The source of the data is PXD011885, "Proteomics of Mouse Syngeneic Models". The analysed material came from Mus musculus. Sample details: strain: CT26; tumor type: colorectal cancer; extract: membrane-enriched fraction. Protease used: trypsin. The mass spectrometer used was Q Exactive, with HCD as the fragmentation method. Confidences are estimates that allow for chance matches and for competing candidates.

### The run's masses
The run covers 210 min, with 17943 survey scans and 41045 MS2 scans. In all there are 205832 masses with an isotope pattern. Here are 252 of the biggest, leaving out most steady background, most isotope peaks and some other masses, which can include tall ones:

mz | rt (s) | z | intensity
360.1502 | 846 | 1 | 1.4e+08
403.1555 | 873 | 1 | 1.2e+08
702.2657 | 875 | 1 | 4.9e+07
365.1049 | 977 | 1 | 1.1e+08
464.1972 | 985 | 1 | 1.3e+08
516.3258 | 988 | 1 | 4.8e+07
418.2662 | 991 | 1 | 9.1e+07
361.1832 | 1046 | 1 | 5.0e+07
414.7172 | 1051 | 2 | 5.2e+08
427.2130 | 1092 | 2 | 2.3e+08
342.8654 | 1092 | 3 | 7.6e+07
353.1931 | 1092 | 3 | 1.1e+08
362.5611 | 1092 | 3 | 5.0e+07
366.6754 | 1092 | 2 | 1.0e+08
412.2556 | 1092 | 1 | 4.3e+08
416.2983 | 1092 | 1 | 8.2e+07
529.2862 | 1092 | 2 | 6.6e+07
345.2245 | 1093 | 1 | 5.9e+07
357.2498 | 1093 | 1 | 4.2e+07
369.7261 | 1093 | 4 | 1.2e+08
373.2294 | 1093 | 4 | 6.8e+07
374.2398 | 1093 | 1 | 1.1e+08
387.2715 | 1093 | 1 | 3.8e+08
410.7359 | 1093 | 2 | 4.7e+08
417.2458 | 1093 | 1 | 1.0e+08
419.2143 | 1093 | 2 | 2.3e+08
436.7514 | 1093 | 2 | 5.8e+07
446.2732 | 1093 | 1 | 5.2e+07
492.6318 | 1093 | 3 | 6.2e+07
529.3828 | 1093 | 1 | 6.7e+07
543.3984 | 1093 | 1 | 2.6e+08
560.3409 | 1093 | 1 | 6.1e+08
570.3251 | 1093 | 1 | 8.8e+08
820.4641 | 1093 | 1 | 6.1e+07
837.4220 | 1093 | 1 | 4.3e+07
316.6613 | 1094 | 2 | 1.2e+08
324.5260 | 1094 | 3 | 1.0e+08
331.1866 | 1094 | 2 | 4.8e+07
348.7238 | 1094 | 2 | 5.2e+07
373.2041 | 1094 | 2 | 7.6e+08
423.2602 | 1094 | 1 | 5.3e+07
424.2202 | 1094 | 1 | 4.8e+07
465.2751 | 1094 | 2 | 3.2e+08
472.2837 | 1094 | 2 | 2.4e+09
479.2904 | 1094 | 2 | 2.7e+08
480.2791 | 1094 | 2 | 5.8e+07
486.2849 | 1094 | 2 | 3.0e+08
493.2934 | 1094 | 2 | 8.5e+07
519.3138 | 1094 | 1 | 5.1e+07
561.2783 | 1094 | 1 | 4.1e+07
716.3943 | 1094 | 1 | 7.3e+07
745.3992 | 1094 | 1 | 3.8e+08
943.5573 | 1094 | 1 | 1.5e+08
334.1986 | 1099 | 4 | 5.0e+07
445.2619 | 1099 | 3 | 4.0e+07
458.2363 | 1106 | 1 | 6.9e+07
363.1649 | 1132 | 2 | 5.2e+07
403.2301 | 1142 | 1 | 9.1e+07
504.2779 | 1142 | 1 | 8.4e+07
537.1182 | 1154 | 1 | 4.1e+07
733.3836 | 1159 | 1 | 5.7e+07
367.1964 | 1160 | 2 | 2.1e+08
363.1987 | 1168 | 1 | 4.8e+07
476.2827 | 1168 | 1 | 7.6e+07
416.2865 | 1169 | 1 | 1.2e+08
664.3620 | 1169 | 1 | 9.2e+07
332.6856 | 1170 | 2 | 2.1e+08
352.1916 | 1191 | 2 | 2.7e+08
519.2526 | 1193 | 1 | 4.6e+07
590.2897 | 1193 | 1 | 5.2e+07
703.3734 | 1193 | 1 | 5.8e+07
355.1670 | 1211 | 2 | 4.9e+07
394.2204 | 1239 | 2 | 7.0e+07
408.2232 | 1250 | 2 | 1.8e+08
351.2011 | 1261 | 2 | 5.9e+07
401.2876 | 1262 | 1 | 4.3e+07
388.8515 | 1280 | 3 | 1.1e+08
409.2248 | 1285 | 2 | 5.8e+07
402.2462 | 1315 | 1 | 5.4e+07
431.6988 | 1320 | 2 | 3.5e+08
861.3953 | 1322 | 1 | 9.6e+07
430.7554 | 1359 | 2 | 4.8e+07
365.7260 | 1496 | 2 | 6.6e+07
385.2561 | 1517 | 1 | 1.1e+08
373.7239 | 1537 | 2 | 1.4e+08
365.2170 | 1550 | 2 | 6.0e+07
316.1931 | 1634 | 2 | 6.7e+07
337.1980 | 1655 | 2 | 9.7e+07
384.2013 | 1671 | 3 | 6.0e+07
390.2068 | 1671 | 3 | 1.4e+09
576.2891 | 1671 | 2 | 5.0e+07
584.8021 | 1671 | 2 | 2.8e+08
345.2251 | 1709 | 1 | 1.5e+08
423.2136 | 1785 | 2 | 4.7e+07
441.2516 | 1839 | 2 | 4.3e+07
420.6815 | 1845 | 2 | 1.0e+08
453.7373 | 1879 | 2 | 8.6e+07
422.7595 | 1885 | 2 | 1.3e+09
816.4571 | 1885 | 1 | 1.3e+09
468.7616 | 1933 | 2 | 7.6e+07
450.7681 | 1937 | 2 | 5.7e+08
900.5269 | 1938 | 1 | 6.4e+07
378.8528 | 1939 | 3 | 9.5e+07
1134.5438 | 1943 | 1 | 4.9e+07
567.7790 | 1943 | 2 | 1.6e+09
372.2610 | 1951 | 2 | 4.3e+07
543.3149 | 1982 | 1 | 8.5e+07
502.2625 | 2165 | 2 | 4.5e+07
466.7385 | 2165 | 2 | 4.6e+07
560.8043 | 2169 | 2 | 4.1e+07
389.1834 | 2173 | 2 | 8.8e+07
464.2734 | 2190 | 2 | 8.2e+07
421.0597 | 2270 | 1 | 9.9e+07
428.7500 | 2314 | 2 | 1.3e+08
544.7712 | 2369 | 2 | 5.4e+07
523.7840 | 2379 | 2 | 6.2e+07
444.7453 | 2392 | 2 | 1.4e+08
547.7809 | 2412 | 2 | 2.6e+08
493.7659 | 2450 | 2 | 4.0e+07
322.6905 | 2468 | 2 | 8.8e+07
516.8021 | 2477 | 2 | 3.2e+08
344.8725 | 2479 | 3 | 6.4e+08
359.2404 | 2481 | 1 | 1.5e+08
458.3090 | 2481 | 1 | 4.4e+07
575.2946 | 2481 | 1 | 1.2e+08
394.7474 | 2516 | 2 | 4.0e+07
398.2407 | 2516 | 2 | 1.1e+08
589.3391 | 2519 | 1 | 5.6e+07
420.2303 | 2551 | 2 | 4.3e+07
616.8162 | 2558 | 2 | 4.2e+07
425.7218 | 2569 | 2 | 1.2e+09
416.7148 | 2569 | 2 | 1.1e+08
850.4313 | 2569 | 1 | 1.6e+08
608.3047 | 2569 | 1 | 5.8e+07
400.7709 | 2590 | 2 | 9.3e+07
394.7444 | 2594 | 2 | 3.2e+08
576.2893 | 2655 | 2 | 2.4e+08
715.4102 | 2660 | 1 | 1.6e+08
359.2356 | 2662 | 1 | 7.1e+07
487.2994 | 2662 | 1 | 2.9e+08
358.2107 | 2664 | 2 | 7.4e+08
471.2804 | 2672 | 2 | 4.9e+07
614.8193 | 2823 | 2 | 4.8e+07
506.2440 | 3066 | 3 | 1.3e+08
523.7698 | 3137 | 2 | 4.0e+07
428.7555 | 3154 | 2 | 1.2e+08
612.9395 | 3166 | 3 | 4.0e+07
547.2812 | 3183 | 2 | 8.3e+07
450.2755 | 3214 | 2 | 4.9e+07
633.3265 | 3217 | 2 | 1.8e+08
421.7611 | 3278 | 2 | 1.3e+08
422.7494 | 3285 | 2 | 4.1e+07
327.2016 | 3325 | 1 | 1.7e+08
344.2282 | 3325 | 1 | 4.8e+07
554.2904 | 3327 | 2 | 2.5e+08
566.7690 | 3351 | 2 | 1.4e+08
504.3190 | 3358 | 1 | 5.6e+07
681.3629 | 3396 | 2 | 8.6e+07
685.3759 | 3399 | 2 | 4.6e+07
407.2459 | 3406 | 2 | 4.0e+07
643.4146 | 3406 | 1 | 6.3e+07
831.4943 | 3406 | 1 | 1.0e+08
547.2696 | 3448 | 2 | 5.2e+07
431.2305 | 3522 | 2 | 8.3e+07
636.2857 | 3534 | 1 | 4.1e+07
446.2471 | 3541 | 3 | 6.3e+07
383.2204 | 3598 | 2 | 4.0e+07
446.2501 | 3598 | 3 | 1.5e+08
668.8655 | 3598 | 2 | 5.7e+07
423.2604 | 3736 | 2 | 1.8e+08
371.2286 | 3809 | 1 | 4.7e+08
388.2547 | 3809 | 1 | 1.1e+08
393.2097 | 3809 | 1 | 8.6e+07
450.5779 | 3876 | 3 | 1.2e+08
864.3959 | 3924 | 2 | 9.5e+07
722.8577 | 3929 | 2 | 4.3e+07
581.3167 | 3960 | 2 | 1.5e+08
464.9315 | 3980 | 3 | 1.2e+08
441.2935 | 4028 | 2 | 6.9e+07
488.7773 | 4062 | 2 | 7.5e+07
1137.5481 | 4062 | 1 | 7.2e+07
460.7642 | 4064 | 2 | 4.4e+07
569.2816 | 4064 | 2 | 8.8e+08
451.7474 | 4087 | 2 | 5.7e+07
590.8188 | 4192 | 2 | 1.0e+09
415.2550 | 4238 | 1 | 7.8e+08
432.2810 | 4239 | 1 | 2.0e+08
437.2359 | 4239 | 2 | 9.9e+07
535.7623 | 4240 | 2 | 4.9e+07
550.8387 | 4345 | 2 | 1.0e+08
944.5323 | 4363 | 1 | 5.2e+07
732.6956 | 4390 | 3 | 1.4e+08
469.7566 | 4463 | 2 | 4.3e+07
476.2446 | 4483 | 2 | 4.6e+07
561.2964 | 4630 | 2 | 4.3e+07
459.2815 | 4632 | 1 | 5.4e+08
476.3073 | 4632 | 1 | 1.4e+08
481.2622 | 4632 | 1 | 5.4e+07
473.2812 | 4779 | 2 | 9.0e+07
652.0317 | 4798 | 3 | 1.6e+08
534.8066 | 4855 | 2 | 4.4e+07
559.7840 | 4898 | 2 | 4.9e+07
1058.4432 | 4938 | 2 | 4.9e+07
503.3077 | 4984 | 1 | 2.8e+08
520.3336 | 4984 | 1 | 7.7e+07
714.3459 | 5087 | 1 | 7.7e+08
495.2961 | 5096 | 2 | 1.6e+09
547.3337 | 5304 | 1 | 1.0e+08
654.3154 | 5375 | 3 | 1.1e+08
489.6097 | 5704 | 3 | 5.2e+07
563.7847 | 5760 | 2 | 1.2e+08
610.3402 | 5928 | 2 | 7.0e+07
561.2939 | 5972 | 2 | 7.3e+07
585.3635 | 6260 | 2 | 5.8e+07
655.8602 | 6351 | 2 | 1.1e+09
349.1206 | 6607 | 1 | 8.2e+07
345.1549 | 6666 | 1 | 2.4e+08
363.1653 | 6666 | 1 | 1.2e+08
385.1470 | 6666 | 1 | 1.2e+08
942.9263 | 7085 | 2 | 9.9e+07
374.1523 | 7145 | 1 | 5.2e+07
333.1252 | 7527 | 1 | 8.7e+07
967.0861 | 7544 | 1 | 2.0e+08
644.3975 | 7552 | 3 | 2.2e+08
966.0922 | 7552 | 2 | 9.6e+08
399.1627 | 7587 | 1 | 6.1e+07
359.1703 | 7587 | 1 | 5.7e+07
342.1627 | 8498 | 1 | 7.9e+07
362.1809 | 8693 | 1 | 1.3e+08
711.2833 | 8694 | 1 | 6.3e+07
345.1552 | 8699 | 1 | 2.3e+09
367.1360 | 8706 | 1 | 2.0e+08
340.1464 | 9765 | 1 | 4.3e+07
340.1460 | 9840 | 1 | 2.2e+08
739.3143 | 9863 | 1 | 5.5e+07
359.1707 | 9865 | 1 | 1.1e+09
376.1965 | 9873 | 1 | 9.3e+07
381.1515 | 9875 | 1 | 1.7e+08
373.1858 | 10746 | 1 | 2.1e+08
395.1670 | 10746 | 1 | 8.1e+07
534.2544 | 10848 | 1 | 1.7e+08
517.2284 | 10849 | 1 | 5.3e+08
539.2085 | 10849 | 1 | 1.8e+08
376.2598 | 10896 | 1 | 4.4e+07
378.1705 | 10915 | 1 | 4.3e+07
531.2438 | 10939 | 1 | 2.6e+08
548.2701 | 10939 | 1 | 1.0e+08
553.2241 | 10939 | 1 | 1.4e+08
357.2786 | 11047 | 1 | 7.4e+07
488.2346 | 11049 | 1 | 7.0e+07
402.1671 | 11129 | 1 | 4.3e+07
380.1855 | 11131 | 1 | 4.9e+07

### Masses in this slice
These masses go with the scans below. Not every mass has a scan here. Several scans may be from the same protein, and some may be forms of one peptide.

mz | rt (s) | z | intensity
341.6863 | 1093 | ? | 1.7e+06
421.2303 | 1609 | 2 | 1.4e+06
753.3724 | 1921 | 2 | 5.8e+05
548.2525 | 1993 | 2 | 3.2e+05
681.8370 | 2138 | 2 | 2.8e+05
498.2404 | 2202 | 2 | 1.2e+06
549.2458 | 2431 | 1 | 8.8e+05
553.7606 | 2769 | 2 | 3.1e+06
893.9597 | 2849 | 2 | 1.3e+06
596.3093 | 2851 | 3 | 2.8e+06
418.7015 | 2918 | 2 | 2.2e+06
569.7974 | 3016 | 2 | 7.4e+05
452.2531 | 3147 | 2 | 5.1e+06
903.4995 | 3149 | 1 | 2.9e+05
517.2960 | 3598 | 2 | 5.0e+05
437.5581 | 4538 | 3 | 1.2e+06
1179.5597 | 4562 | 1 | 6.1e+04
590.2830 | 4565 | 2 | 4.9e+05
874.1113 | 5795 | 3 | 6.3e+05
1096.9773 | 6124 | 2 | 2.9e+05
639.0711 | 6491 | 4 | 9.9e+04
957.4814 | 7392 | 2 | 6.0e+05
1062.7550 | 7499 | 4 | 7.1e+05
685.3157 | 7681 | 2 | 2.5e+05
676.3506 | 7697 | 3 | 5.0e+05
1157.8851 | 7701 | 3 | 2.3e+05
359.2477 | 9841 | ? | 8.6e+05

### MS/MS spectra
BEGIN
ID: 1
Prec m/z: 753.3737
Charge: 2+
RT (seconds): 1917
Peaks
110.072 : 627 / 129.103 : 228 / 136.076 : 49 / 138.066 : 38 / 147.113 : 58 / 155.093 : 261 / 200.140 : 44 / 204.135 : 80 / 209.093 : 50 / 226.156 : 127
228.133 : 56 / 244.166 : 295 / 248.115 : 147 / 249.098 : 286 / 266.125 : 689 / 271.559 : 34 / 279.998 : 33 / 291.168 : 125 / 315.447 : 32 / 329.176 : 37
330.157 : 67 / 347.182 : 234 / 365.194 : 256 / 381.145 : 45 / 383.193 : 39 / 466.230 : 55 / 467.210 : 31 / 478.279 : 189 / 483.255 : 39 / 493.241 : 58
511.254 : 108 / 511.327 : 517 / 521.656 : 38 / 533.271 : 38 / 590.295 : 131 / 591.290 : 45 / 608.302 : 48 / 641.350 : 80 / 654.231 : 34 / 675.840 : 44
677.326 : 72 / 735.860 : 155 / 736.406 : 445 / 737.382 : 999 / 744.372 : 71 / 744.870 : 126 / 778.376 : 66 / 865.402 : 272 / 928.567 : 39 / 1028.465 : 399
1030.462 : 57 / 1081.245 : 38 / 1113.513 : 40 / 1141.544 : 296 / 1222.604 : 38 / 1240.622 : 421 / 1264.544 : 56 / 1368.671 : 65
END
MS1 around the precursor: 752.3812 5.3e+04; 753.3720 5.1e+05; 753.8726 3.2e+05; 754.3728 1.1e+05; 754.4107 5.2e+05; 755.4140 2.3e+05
Fragment ions:
y1	147.113
y2	204.135
y3	291.168
y6	533.271
y7	590.295
y8	677.326
y9	778.376
y10	865.402
y11	1028.465
y12	1141.544
y13	1240.622
y14	1368.671
b2	266.125
b3	365.194
b4	478.279
b5	641.350
b12^2	608.302
y1-H2O	129.103
y8-H2O^2	330.157
y13-H2O	1222.604
y14-H2O^2	675.840
b2-H2O	248.115
b2-NH3	249.098
b3-H2O	347.182
precursor-H2O^2	744.372
precursor-NH3^2	744.870
int QV-CO	200.140
int QV	228.133
imm(H)	110.072
imm(Y)	136.076
Interpretation: HQVLYSTSGGNASGK
Probability: 99%
Other candidates: n/a
From: Myoferlin (Myof, Q69ZN7)

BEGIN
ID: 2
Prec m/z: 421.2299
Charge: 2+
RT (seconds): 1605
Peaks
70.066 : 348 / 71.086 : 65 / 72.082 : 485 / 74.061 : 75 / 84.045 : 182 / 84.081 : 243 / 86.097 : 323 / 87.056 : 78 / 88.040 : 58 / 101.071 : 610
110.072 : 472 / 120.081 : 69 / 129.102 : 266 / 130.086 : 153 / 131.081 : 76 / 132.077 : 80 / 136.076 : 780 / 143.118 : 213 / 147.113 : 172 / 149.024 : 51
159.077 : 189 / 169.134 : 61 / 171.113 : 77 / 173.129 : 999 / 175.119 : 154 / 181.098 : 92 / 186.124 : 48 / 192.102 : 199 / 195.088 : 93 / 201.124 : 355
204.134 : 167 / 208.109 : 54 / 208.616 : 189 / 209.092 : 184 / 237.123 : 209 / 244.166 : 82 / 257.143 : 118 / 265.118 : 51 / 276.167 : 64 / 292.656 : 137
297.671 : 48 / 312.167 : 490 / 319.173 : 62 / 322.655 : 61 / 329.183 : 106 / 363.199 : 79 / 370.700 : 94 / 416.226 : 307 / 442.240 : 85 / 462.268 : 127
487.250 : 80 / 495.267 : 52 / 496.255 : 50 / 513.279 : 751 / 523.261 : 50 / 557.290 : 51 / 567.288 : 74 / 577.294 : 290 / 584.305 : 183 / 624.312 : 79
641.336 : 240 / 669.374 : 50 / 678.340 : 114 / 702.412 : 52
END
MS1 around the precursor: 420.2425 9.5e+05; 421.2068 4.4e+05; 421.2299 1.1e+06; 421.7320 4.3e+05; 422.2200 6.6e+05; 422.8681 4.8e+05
Fragment ions:
y1	175.119
y3	319.173
y4	416.226
y4^2	208.616
y5	513.279
y5^2	257.143
y6	641.336
b2	201.124
b3	329.183
y5-H2O	495.267
y5-NH3	496.255
y6-NH3	624.312
y6-H2O^2	312.167
a1	74.061
a2	173.129
imm(P)	70.066
imm(V)	72.082
imm(Q-NH3)	84.045
imm(Q)	101.071
Interpretation: TVQPPGSR
Probability: 99%
Other candidates: n/a
From: Gag protein (gag, Q7TQ39)

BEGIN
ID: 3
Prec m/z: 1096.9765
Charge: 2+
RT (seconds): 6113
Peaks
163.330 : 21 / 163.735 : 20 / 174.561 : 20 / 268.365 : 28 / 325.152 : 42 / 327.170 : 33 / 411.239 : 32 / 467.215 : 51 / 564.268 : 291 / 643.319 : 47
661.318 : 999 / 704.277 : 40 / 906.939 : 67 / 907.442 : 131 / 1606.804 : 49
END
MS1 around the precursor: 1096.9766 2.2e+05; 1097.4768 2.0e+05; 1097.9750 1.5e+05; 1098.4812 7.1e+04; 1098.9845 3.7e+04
Fragment ions:
y4	467.215
y5	564.268
y6	661.318
b6	704.277
y6-H2O	643.319
Interpretation: ETTQEDPQGWTC(cam)VPPPTSY
Probability: 60%
Other candidates: other (40%)
From: Gag protein (gag, Q7TQ39), if the peptide is right

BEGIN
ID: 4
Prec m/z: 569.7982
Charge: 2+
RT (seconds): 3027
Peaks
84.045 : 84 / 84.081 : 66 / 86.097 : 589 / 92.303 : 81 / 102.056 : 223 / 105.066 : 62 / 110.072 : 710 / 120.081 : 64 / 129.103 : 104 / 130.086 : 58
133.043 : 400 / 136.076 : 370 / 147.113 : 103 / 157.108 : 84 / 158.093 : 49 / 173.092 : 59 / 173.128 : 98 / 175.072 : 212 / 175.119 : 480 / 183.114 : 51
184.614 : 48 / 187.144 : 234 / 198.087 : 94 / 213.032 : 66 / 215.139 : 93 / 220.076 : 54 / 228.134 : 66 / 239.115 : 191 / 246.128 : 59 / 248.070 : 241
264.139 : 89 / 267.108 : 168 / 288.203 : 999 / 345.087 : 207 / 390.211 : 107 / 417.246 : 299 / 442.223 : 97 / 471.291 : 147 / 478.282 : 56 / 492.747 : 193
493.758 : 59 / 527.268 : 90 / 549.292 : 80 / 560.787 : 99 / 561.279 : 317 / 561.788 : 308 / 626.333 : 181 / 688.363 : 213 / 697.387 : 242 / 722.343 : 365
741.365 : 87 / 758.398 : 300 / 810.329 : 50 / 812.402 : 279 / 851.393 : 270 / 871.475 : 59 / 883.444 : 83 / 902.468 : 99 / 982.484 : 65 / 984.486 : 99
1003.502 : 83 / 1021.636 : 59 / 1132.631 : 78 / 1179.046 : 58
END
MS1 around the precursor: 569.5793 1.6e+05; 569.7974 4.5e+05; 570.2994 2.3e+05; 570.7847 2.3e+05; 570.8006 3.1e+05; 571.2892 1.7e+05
Fragment ions:
y1	175.119
y2	288.203
y3	417.246
y8	982.484
b6	722.343
b7	851.393
y1-H2O	157.108
y1-NH3	158.093
precursor-H2O^2	560.787
precursor-NH3^2	561.279
imm(E-H2O)	84.045
imm(L/I)	86.097
imm(E)	102.056
imm(Y)	136.076
Interpretation: RYSSLDELR
Probability: 98%
Other candidates: n/a
From: Gag protein (gag, Q7TQ39)

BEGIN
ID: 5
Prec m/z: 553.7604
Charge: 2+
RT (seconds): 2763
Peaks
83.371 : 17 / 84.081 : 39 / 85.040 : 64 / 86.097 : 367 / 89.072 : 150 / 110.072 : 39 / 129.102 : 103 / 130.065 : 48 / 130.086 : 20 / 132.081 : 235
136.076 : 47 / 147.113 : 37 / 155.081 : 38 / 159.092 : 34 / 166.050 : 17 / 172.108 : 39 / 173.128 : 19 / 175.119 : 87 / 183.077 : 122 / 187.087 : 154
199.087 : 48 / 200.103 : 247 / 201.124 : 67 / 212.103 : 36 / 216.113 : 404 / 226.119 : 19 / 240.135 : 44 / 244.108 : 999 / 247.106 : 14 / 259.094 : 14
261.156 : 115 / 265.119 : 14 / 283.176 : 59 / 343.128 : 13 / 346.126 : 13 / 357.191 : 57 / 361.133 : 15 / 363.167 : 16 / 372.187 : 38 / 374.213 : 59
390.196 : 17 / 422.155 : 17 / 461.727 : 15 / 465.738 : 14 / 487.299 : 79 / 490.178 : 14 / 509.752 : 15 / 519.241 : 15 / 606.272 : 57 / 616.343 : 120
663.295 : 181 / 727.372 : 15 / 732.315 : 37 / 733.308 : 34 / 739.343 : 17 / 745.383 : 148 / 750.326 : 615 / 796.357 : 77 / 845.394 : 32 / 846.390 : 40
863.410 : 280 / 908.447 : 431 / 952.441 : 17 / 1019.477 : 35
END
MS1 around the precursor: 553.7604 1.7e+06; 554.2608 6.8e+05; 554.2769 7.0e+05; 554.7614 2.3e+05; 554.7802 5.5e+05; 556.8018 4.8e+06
Fragment ions:
y1	147.113
y2	261.156
y3	390.196
y4	519.241
y5	606.272
y6	663.295
y7	750.326
y8	863.410
b2	244.108
b3	357.191
y1-H2O	129.102
y1-NH3	130.086
y3-H2O	372.187
y7-H2O	732.315
y8-H2O	845.394
y8-NH3	846.390
a2	216.113
int IS-CO	173.128
int IS	201.124
int EE	259.094
int SEE	346.126
int SGSE	361.133
imm(K-NH3)	84.081
imm(L/I)	86.097
imm(W)	159.092
Interpretation: GWISGSEENK
Probability: 99%
Other candidates: n/a
From: Myoferlin (Myof, Q69ZN7)
Likely co-fragmented peptide: AQYEEIAQR, charge 2, m/z 554.28; its peaks: y1 175.119, b2 200.103, b3 363.167, y3 374.213, y4 487.299, y5 616.343, y6 745.383, y7 908.447

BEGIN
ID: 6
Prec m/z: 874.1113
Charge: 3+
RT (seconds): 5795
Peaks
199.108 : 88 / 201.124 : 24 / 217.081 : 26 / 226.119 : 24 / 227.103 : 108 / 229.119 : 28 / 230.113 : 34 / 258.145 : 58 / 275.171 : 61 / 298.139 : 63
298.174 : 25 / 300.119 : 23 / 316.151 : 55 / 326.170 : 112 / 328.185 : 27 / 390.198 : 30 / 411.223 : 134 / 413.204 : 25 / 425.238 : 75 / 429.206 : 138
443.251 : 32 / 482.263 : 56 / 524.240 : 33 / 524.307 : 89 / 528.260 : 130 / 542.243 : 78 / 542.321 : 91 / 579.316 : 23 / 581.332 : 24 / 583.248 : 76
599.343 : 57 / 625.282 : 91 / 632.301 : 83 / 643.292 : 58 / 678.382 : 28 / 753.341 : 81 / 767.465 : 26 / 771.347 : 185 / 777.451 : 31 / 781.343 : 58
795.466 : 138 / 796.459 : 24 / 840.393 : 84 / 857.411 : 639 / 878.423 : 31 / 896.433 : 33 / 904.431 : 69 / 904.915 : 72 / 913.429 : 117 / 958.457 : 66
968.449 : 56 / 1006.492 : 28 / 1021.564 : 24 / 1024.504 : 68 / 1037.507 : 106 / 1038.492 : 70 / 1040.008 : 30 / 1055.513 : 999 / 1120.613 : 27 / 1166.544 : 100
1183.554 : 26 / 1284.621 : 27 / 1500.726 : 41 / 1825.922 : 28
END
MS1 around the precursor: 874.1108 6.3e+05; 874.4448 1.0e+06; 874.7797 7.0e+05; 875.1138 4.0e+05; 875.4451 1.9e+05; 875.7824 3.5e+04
Fragment ions:
y2	275.171
y3	390.198
y5	632.301
y7	857.411
y7^2	429.206
y8	958.457
y9	1055.513
y9^2	528.260
y10	1183.554
y11	1284.621
y16^2	913.429
y19^2	1040.008
b2	229.119
b3	328.185
b5	542.321
b6	599.343
b8	795.466
b10	1021.564
b11	1120.613
y2-NH3	258.145
y7-NH3	840.393
y9-H2O	1037.507
y9-NH3	1038.492
y10-NH3	1166.544
y16-H2O^2	904.431
y16-NH3^2	904.915
b4-H2O	411.223
b5-H2O	524.307
b6-H2O	581.332
b7-H2O	678.382
b8-H2O	777.451
a2	201.124
a8	767.465
int PT	199.108
int SE	217.081
int QP	226.119
int PE	227.103
int TQ	230.113
int DVT-H2O	298.139
int DVT	316.151
int VPE	326.170
int PEVS	413.204
int VPEV	425.238
int PEVSE	542.243
int PQNQD	583.248
int PEVSET	643.292
Interpretation: LDVTLGPVPEVSETQPTPQNQDQK
Probability: 99%
Other candidates: n/a
From: Probable rRNA-processing protein EBP2 (Ebna1bp2, Q9D903)

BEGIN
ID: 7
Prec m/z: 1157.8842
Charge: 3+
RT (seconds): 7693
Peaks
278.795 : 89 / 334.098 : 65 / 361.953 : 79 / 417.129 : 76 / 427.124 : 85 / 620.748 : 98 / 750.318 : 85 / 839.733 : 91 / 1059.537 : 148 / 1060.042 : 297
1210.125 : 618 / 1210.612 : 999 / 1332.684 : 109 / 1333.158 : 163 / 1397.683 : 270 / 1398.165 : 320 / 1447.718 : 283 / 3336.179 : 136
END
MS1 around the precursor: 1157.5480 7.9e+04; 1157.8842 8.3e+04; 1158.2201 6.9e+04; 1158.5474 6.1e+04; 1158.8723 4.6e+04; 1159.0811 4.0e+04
Fragment ions:
y20^2	1059.537
y23^2	1210.125
y20^2+i	1060.042
Interpretation: GGADMFVENMPGFPDNIRPSSSGGYWVAAATIR selected as M+1
Probability: 25%
Other candidates: GGADMFVEN(deam)MPGFPDNIRPSSSGGYWVAAATIR (20%); GGADMFVENMPGFPDN(deam)IRPSSSGGYWVAAATIR (10%); other (45%)
From: Adipocyte plasma membrane-associated protein (Apmap, Q9D7N9), if the peptide is right

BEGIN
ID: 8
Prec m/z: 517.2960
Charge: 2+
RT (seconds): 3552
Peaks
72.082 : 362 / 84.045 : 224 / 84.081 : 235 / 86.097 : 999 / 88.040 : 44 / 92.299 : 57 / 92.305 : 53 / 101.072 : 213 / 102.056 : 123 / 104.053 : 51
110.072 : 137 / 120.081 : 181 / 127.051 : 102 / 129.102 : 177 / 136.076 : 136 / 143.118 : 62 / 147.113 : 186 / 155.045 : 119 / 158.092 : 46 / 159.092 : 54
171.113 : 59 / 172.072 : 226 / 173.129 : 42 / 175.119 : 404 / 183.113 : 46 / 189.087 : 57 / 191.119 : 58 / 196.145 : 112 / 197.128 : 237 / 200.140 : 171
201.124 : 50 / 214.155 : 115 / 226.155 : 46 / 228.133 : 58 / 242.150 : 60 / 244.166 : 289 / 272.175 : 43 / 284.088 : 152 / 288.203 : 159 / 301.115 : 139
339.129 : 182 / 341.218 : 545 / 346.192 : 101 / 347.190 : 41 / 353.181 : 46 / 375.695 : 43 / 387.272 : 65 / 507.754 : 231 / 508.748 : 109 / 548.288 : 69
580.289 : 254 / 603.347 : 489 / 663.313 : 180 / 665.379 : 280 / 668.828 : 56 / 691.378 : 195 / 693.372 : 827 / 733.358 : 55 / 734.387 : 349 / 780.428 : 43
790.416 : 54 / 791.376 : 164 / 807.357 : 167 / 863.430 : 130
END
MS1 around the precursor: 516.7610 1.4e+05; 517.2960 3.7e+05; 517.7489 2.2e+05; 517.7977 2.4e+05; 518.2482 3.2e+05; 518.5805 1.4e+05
Fragment ions:
y1	147.113
y2	244.166
y3	341.218
b4	580.289
b5	693.372
b5^2	347.190
y1-H2O	129.102
y2-H2O	226.155
a5	665.379
imm(E-H2O)	84.045
imm(K-NH3)	84.081
imm(L/I)	86.097
imm(E)	102.056
imm(F)	120.081
Interpretation: REFFLPPK
Probability: 90%
Other candidates: n/a
From: Myoferlin (Myof, Q69ZN7)

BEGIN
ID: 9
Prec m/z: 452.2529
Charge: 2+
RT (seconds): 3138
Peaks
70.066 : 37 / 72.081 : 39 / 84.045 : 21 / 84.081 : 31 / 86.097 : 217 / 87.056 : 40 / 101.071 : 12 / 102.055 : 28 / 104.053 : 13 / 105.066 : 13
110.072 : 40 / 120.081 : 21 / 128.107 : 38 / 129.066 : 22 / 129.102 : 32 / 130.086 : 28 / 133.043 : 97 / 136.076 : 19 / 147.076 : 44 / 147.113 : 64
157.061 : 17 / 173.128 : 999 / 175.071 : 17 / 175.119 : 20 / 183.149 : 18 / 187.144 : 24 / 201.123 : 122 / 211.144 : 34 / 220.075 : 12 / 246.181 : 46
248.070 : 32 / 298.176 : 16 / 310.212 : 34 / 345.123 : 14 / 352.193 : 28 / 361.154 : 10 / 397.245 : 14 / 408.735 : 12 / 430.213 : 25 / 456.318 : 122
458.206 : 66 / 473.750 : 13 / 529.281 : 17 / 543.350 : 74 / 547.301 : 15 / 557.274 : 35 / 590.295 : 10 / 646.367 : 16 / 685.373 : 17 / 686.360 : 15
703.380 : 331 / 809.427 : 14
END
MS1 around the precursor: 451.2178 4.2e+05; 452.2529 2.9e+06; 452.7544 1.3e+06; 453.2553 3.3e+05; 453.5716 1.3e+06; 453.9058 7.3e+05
Fragment ions:
y1	147.113
y2	246.181
y4	456.318
y5	543.350
y6	703.380
y6^2	352.193
y7^2	408.735
b2	201.123
b3	361.154
y1-H2O	129.102
y1-NH3	130.086
y6-H2O	685.373
y6-NH3	686.360
a2	173.128
int PL-CO	183.149
int PL	211.144
int C(cam)S-CO	220.075
int C(cam)S	248.070
int SPL	298.176
int PLV	310.212
int C(cam)SP	345.123
int SPLV	397.245
int IC(cam)SP	458.206
imm(P)	70.066
imm(V)	72.081
imm(K-NH3)	84.081
imm(L/I)	86.097
imm(C(cam))	133.043
Interpretation: SIC(cam)SPLVK
Probability: 99%
Other candidates: n/a
From: Myoferlin (Myof, Q69ZN7)

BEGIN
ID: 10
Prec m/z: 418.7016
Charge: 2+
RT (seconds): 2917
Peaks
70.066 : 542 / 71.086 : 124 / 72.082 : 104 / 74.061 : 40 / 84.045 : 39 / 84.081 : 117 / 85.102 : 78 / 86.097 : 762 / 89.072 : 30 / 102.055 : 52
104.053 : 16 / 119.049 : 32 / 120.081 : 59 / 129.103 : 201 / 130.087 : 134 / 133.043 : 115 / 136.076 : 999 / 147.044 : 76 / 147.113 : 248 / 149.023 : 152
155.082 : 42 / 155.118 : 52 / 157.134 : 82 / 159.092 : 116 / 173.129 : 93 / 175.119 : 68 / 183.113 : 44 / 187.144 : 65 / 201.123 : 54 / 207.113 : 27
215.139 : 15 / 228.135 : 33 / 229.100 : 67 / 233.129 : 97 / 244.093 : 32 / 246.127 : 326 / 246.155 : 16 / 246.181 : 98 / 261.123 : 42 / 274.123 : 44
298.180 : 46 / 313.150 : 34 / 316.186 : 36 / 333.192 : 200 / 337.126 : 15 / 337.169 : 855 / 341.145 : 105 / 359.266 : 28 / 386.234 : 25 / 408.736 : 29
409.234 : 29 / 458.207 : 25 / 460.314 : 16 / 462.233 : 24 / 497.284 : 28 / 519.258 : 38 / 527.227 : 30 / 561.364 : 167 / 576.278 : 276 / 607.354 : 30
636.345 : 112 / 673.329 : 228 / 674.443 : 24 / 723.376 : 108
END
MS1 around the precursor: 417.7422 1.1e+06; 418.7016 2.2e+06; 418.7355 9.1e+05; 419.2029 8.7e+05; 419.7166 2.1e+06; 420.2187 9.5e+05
Fragment ions:
y1	147.113
y2	333.192
y3	462.233
y4	519.258
y5	576.278
y6	673.329
y6^2	337.169
b2	261.123
y1-H2O	129.103
y1-NH3	130.087
a2	233.129
int PG	155.082
int GGE	244.093
int PGGE	341.145
int PGGEW	527.227
imm(P)	70.066
imm(E-H2O)	84.045
imm(K-NH3)	84.081
imm(E)	102.055
imm(Y)	136.076
imm(W)	159.092
Interpretation: YPGGEWK
Probability: 99%
Other candidates: n/a
From: Myoferlin (Myof, Q69ZN7)
Likely co-fragmented peptide: C(cam)LTTIVK, charge 2, m/z 417.74; its peaks: y2 246.181, b2 274.123, y3 359.266, y4 460.314, y5 561.364, y6 674.443

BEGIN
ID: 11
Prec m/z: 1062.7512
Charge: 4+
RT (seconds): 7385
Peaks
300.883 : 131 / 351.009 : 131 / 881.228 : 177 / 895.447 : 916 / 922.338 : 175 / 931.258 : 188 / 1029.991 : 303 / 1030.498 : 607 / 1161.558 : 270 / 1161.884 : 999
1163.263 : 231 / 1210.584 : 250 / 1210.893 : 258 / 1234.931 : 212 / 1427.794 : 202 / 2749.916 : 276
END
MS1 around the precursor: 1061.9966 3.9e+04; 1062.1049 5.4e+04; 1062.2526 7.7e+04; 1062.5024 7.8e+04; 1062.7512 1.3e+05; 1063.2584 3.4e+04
Fragment ions: none
Interpretation: no peptide assigned

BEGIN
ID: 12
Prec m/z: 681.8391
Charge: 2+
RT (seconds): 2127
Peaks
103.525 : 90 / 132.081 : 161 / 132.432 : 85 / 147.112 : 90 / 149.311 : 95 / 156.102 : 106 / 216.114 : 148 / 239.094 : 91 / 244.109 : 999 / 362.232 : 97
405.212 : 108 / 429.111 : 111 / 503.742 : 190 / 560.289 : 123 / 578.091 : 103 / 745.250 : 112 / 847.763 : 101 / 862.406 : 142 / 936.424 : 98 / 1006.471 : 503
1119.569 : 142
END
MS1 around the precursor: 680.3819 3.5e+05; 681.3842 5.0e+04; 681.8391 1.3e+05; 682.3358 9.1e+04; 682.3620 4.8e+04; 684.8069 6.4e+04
Compared with scan 5, this peptide measures about 256.16 Da heavier. Recurring here: that scan's b2 and y1. Moved by the same mass: scan 5's y7 to 1006.471 (y9 here), y8 to 1119.569 (y10 here).
Fragment ions:
y1	147.112
y9	1006.471
y9^2	503.742
y10	1119.569
y10^2	560.289
b2	244.109
a2	216.114
Interpretation: GWISGSEENKQK
Probability: 90%
Other candidates: n/a
From: Myoferlin (Myof, Q69ZN7)

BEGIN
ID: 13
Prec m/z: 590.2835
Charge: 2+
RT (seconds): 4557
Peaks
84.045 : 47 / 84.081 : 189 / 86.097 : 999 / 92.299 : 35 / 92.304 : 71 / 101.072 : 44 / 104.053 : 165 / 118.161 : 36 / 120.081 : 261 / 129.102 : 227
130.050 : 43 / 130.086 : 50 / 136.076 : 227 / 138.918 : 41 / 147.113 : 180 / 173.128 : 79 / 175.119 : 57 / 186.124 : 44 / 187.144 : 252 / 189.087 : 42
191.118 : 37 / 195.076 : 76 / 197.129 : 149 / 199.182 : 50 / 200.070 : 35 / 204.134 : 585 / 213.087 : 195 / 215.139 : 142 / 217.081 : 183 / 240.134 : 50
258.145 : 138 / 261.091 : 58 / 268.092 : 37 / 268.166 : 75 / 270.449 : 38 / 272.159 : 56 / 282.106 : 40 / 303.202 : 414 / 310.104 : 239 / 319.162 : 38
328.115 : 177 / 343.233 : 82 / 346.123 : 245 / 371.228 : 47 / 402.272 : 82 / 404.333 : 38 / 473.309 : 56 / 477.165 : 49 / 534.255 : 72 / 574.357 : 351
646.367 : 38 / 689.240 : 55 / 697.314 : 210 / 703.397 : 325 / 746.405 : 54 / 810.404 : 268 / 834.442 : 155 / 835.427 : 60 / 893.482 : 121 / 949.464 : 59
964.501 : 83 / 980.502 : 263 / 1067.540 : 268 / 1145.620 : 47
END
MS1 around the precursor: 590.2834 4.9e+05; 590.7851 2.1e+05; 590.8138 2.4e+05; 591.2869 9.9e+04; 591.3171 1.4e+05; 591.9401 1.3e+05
Fragment ions:
y1	147.113
y2	204.134
y3	303.202
y4	402.272
y5	473.309
y6	574.357
y7	703.397
y8	834.442
y9	949.464
b1	130.050
b3	346.123
b4	477.165
y1-H2O	129.102
y1-NH3	130.086
y2-H2O	186.124
b2-H2O	213.087
b3-H2O	328.115
b6-H2O	689.240
int TAV	272.159
int TAVV	371.228
imm(E-H2O)	84.045
imm(K-NH3)	84.081
imm(M)	104.053
Interpretation: (ac)-STDMETAVVGK
Probability: 99%
Other candidates: n/a
From: Transmembrane protein 176A (Tmem176a, Q9DCS1)

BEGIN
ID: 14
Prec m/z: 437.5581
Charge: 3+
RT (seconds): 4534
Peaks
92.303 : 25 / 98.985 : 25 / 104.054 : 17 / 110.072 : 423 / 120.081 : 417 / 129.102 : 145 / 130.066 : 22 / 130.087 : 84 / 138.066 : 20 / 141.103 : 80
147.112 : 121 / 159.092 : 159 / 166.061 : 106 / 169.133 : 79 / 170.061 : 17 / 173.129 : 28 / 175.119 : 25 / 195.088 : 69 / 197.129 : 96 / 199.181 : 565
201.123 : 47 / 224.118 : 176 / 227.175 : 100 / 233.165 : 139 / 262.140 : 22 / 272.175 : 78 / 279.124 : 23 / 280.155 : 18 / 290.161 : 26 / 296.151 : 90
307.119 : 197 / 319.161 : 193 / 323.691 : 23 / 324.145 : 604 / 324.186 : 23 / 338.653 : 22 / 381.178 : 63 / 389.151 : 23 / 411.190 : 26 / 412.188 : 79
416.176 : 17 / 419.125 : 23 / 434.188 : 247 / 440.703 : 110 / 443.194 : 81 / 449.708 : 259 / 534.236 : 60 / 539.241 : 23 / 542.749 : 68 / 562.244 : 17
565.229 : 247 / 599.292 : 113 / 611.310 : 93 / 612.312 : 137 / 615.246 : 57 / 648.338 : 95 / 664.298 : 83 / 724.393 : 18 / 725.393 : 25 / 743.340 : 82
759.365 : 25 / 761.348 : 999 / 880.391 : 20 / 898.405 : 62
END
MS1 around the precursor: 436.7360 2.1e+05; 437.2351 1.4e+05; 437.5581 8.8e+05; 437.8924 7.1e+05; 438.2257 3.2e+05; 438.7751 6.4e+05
Fragment ions:
y1	147.112
y2	262.140
y3	319.161
y4	434.188
y5	565.229
y6	664.298
y7	761.348
y7^2	381.178
y8	898.405
y8^2	449.708
y9^2	542.749
y10^2	599.292
b2	227.175
b5^2	324.186
y1-H2O	129.102
y1-NH3	130.087
y4-H2O	416.176
y7-H2O	743.340
y8-H2O	880.391
y8-H2O^2	440.703
y9-NH3^2	534.236
a2	199.181
int PV-CO	169.133
int PV	197.129
int WH-CO	296.151
int WH	324.145
int MN(deam)GD	419.125
int PVMN(deam)	443.194
int PVMN(deam)GD	615.246
imm(M)	104.054
imm(H)	110.072
imm(W)	159.092
Interpretation: LLWHPVMN(deam)GDK
Probability: 99%
Other candidates: n/a
From: Myoferlin (Myof, Q69ZN7)

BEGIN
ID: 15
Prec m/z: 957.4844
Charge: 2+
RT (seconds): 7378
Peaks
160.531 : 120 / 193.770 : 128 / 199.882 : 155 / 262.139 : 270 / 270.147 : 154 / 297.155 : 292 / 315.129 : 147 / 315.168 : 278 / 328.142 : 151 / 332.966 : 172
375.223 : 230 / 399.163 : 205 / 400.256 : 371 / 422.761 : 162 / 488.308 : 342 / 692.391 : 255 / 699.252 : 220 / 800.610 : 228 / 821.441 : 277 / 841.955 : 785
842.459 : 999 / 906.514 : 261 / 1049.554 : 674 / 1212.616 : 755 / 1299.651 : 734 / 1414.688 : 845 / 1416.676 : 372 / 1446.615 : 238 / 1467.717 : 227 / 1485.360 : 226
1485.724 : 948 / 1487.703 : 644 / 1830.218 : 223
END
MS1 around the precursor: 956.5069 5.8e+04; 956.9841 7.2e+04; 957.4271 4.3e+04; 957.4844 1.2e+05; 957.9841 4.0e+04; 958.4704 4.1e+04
Fragment ions: none
Interpretation: none found

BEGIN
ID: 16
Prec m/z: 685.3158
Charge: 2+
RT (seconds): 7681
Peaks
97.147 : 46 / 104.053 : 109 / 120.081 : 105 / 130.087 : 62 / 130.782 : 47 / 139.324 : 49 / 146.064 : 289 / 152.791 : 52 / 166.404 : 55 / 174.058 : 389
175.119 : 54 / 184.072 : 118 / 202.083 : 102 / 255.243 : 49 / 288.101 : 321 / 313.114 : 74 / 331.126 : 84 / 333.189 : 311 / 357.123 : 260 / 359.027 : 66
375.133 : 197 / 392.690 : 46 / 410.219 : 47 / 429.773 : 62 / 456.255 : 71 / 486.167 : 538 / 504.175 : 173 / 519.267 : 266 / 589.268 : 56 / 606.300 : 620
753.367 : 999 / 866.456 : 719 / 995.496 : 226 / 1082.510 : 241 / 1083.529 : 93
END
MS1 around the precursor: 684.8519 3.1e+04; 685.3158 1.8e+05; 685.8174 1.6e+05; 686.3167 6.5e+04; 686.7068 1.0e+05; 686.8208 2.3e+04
Fragment ions:
y1	175.119
y3	333.189
y4	519.267
y5	606.300
y6	753.367
y7	866.456
y8	995.496
b1	174.058
b2	288.101
b3	375.133
b4	504.175
y5-NH3	589.268
b3-H2O	357.123
b4-H2O	486.167
a1	146.064
int NS-H2O	184.072
int NS	202.083
int NSE-H2O	313.114
int NSE	331.126
imm(M)	104.053
imm(F)	120.081
Interpretation: (ac)-MNSELFSWGTR
Probability: 99%
Other candidates: n/a
From: Gag protein (gag, Q7TQ39)

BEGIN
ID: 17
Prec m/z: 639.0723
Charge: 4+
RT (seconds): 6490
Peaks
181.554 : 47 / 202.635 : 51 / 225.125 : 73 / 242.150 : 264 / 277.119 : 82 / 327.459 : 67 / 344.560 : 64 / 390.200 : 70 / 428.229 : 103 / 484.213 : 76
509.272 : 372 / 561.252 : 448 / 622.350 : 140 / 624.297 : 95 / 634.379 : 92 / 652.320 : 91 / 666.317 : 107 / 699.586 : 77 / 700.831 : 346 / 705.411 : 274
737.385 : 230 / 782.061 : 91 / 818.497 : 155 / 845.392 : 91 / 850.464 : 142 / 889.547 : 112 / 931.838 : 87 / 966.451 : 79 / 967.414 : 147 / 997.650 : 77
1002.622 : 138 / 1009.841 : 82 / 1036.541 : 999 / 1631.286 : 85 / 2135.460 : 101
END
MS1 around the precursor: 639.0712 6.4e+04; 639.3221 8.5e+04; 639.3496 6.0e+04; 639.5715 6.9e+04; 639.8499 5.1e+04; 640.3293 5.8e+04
Fragment ions:
y4	509.272
y5	622.350
y9	1036.541
b8	967.414
b8^2	484.213
b10^2	561.252
b12^2	666.317
b16^2	845.392
b18^2	966.451
b13-H2O^2	700.831
Interpretation: RAETHENEPGPLSVGDELLSQFK
Probability: 90%
Other candidates: n/a
From: Chromodomain-helicase-DNA-binding protein 1 (Chd1, P40201)

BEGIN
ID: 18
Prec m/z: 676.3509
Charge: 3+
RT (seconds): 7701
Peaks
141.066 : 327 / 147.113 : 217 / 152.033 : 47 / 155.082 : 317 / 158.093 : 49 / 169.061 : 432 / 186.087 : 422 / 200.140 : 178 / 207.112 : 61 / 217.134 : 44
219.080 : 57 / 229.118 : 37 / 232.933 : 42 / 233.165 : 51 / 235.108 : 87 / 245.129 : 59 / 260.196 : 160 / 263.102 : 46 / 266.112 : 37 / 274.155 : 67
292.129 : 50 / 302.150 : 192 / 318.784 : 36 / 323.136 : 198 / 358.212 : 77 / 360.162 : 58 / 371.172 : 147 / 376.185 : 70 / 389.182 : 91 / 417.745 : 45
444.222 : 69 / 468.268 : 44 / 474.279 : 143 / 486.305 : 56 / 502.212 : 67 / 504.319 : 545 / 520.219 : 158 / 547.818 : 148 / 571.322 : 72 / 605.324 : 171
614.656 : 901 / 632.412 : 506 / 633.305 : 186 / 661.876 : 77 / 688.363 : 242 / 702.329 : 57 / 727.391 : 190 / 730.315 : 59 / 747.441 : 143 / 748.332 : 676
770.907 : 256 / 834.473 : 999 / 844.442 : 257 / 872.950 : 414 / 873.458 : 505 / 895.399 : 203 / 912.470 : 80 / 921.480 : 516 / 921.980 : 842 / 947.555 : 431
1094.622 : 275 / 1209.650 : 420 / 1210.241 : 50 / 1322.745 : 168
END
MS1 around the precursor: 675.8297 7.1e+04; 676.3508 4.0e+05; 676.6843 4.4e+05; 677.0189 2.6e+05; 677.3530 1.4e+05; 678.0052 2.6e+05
Fragment ions:
y1	147.113
y2	260.196
y4	504.319
y5	632.412
y6	747.441
y7	834.473
y7^2	417.745
y8	947.555
y8^2	474.279
y9	1094.622
y9^2	547.818
y10	1209.650
y10^2	605.324
y11	1322.745
y11^2	661.876
y12^2	727.391
y13^2	770.907
y14^2	844.442
y15^2	872.950
y16^2	921.480
y16^3	614.656
b2	186.087
y4-H2O	486.305
y16-H2O^2	912.470
b2-NH3	169.061
b3-NH3	266.112
b4-NH3	323.136
a2	158.093
int PG	155.082
int FS-CO	207.112
int PF-CO	217.134
int SM	219.080
int LD	229.118
int FS	235.108
int PF	245.129
int DF	263.102
int GFS	292.129
int PGF	302.150
int PFI	358.212
int MLD	360.162
int LDF	376.185
int PGFS	389.182
int PGFSM	520.219
int PGFSML	633.305
y15^2+i	873.458
y16^2+i	921.980
Interpretation: ANPGFSMLDFLSDKPFIK
Probability: 99%
Other candidates: n/a
From: Adipocyte plasma membrane-associated protein (Apmap, Q9D7N9)

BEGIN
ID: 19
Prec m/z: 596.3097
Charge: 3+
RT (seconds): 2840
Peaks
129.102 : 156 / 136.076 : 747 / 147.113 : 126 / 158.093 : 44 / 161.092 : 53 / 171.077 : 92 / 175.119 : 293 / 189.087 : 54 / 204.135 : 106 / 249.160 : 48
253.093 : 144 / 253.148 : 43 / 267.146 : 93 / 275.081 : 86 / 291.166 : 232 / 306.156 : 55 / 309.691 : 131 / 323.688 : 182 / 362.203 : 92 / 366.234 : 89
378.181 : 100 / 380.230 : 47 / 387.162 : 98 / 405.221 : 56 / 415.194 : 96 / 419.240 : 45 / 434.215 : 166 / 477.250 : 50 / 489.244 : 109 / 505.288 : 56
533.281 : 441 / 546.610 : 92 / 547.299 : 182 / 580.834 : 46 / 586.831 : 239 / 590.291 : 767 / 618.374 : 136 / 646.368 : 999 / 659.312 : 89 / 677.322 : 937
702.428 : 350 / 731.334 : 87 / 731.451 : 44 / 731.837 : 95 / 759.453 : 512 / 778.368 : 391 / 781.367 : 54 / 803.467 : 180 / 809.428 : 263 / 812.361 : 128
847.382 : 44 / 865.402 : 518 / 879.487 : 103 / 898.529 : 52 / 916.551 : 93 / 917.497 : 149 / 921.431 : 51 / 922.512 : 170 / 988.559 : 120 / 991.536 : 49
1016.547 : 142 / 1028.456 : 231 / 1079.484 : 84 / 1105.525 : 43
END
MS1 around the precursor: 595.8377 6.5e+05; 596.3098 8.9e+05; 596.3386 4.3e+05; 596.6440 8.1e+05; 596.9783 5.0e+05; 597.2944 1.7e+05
Against scan 1, the neutral mass is about 281.17 Da heavier. Shared peaks include that scan's y1, y2, y3, y7, y8, y9, y10 and y11. Shifted by that mass: scan 1's b2 to 547.299 (b5 here), b3 to 646.368 (b6 here), b4 to 759.453 (b7 here), b5 to 922.512 (b8 here).
Fragment ions:
y1	147.113
y2	204.135
y3	291.166
y4	362.203
y7	590.291
y8	677.322
y9	778.368
y10	865.402
y11	1028.456
b4	419.240
b5	547.299
b6	646.368
b6^2	323.688
b7	759.453
b7^2	380.230
b8	922.512
y1-H2O	129.102
y8-H2O	659.312
b9-H2O	991.536
a6	618.374
int ST-CO	161.092
int ST-H2O	171.077
int ST	189.087
int PAH	306.156
int PAHQ	434.215
int PAHQV	533.281
imm(Y)	136.076
Interpretation: IPAHQVLYSTSGGNASGK
Probability: 99%
Other candidates: n/a
From: Myoferlin (Myof, Q69ZN7)

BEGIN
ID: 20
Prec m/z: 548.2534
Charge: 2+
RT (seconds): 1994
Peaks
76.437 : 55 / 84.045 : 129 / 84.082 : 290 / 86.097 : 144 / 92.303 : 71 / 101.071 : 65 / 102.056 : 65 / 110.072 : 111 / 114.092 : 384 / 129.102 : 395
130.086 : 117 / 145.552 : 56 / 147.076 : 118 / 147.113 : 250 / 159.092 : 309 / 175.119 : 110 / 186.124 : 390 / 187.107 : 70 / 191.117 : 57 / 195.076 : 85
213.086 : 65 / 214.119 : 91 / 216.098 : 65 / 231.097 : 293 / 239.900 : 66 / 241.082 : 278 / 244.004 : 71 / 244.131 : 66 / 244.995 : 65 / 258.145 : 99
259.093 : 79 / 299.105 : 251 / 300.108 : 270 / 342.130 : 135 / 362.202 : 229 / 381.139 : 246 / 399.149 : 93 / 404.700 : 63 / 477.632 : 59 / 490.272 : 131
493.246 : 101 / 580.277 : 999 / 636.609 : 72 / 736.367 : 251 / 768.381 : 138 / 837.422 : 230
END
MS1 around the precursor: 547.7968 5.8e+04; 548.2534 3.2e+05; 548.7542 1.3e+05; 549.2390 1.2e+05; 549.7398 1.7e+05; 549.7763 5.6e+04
Fragment ions:
y1	147.113
y3	362.202
y4	493.246
y5	580.277
y7	736.367
y8	837.422
b2	259.093
y1-H2O	129.102
y1-NH3	130.086
y2-NH3	258.145
b2-H2O	241.082
b3-H2O	342.130
b4-H2O	399.149
a1	102.056
a2	231.097
int VS	187.107
int SQ	216.098
int GVS	244.131
imm(E-H2O)	84.045
imm(K-NH3)	84.082
imm(Q)	101.071
Interpretation: EETGVSMSQK
Probability: 99%
Other candidates: n/a
From: Mitochondrial import inner membrane translocase subunit Tim21 (Timm21, Q8CCM6)

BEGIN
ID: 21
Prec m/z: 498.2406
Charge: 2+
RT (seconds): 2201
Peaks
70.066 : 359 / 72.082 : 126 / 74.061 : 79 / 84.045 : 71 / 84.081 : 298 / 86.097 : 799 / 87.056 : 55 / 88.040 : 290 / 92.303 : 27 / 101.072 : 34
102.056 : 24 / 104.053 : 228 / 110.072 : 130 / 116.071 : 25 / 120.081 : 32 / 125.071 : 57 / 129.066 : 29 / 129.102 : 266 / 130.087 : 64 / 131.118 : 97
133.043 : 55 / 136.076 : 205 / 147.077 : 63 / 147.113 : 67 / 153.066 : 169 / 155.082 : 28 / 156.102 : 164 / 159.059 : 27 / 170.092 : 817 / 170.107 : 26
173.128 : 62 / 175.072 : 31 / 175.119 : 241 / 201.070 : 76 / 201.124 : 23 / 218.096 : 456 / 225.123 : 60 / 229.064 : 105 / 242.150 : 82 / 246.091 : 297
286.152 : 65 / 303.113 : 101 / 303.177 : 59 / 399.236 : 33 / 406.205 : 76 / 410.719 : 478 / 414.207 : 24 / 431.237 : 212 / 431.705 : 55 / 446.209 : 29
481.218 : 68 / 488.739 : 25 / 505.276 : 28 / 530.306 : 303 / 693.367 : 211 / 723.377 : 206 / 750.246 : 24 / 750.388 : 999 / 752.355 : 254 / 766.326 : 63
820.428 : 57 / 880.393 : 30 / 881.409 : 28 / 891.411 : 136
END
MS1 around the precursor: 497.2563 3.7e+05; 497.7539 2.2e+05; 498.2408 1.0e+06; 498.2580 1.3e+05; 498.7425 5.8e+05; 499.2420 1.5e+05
Fragment ions:
y1	175.119
y2	303.177
y3	431.237
y4	530.306
y5	693.367
y6	750.388
b2	246.091
b3	303.113
y2-NH3	286.152
y3-NH3	414.207
b2-NH3	229.064
a1	87.056
a2	218.096
imm(V)	72.082
imm(Q-NH3)	84.045
imm(Q)	101.072
imm(M)	104.053
imm(Y)	136.076
Interpretation: NMGYVQQR
Probability: 99%
Other candidates: n/a
From: Mitotic checkpoint protein BUB3 (Bub3, Q9WVA3)

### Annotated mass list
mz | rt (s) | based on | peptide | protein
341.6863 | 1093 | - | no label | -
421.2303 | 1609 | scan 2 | TVQPPGSR | gag
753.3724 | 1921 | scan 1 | HQVLYSTSGGNASGK | Myof
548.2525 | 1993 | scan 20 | EETGVSMSQK | Timm21
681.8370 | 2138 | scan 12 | GWISGSEENKQK | Myof
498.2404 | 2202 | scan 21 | NMGYVQQR | Bub3
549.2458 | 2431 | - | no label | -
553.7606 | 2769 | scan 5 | GWISGSEENK | Myof
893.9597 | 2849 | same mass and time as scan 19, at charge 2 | IPAHQVLYSTSGGNASGK | Myof
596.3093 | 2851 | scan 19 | IPAHQVLYSTSGGNASGK | Myof
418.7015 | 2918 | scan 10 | YPGGEWK | Myof
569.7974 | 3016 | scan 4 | RYSSLDELR | gag
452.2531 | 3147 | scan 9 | SIC(cam)SPLVK | Myof
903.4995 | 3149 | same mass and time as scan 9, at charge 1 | SIC(cam)SPLVK | Myof
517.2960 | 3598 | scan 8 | REFFLPPK | Myof
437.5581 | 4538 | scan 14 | LLWHPVMN(deam)GDK | Myof
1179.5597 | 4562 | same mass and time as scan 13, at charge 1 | (ac)-STDMETAVVGK | Tmem176a
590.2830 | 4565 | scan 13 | (ac)-STDMETAVVGK | Tmem176a
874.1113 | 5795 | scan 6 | LDVTLGPVPEVSETQPTPQNQDQK | Ebna1bp2
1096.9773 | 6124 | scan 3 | ETTQEDPQGWTC(cam)VPPPTSY (uncertain) | gag, if the peptide is right
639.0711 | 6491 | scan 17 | RAETHENEPGPLSVGDELLSQFK | Chd1
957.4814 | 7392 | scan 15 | no label | -
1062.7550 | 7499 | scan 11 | no label | -
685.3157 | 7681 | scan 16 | (ac)-MNSELFSWGTR | gag
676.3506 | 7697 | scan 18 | ANPGFSMLDFLSDKPFIK | Apmap
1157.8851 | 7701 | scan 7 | GGADMFVENMPGFPDNIRPSSSGGYWVAAATIR selected as M+1 (only a guess) | Apmap, if the peptide is right
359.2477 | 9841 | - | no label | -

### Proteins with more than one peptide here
- Scans 1, 5, 8, 9, 10, 12, 14 and 19: 8 peptides of Myoferlin (Myof, Q69ZN7). These scans cover residues 778-795, 883-890, 928-934, 1217-1224, 1235-1245 and 1806-1817 of its 2048 residues.
- Scans 2, 4 and 16: 3 peptides of Gag protein (gag, Q7TQ39). These scans cover residues 1-11, 112-120 and 166-173 of its 586 residues. Scan 3 may belong here too.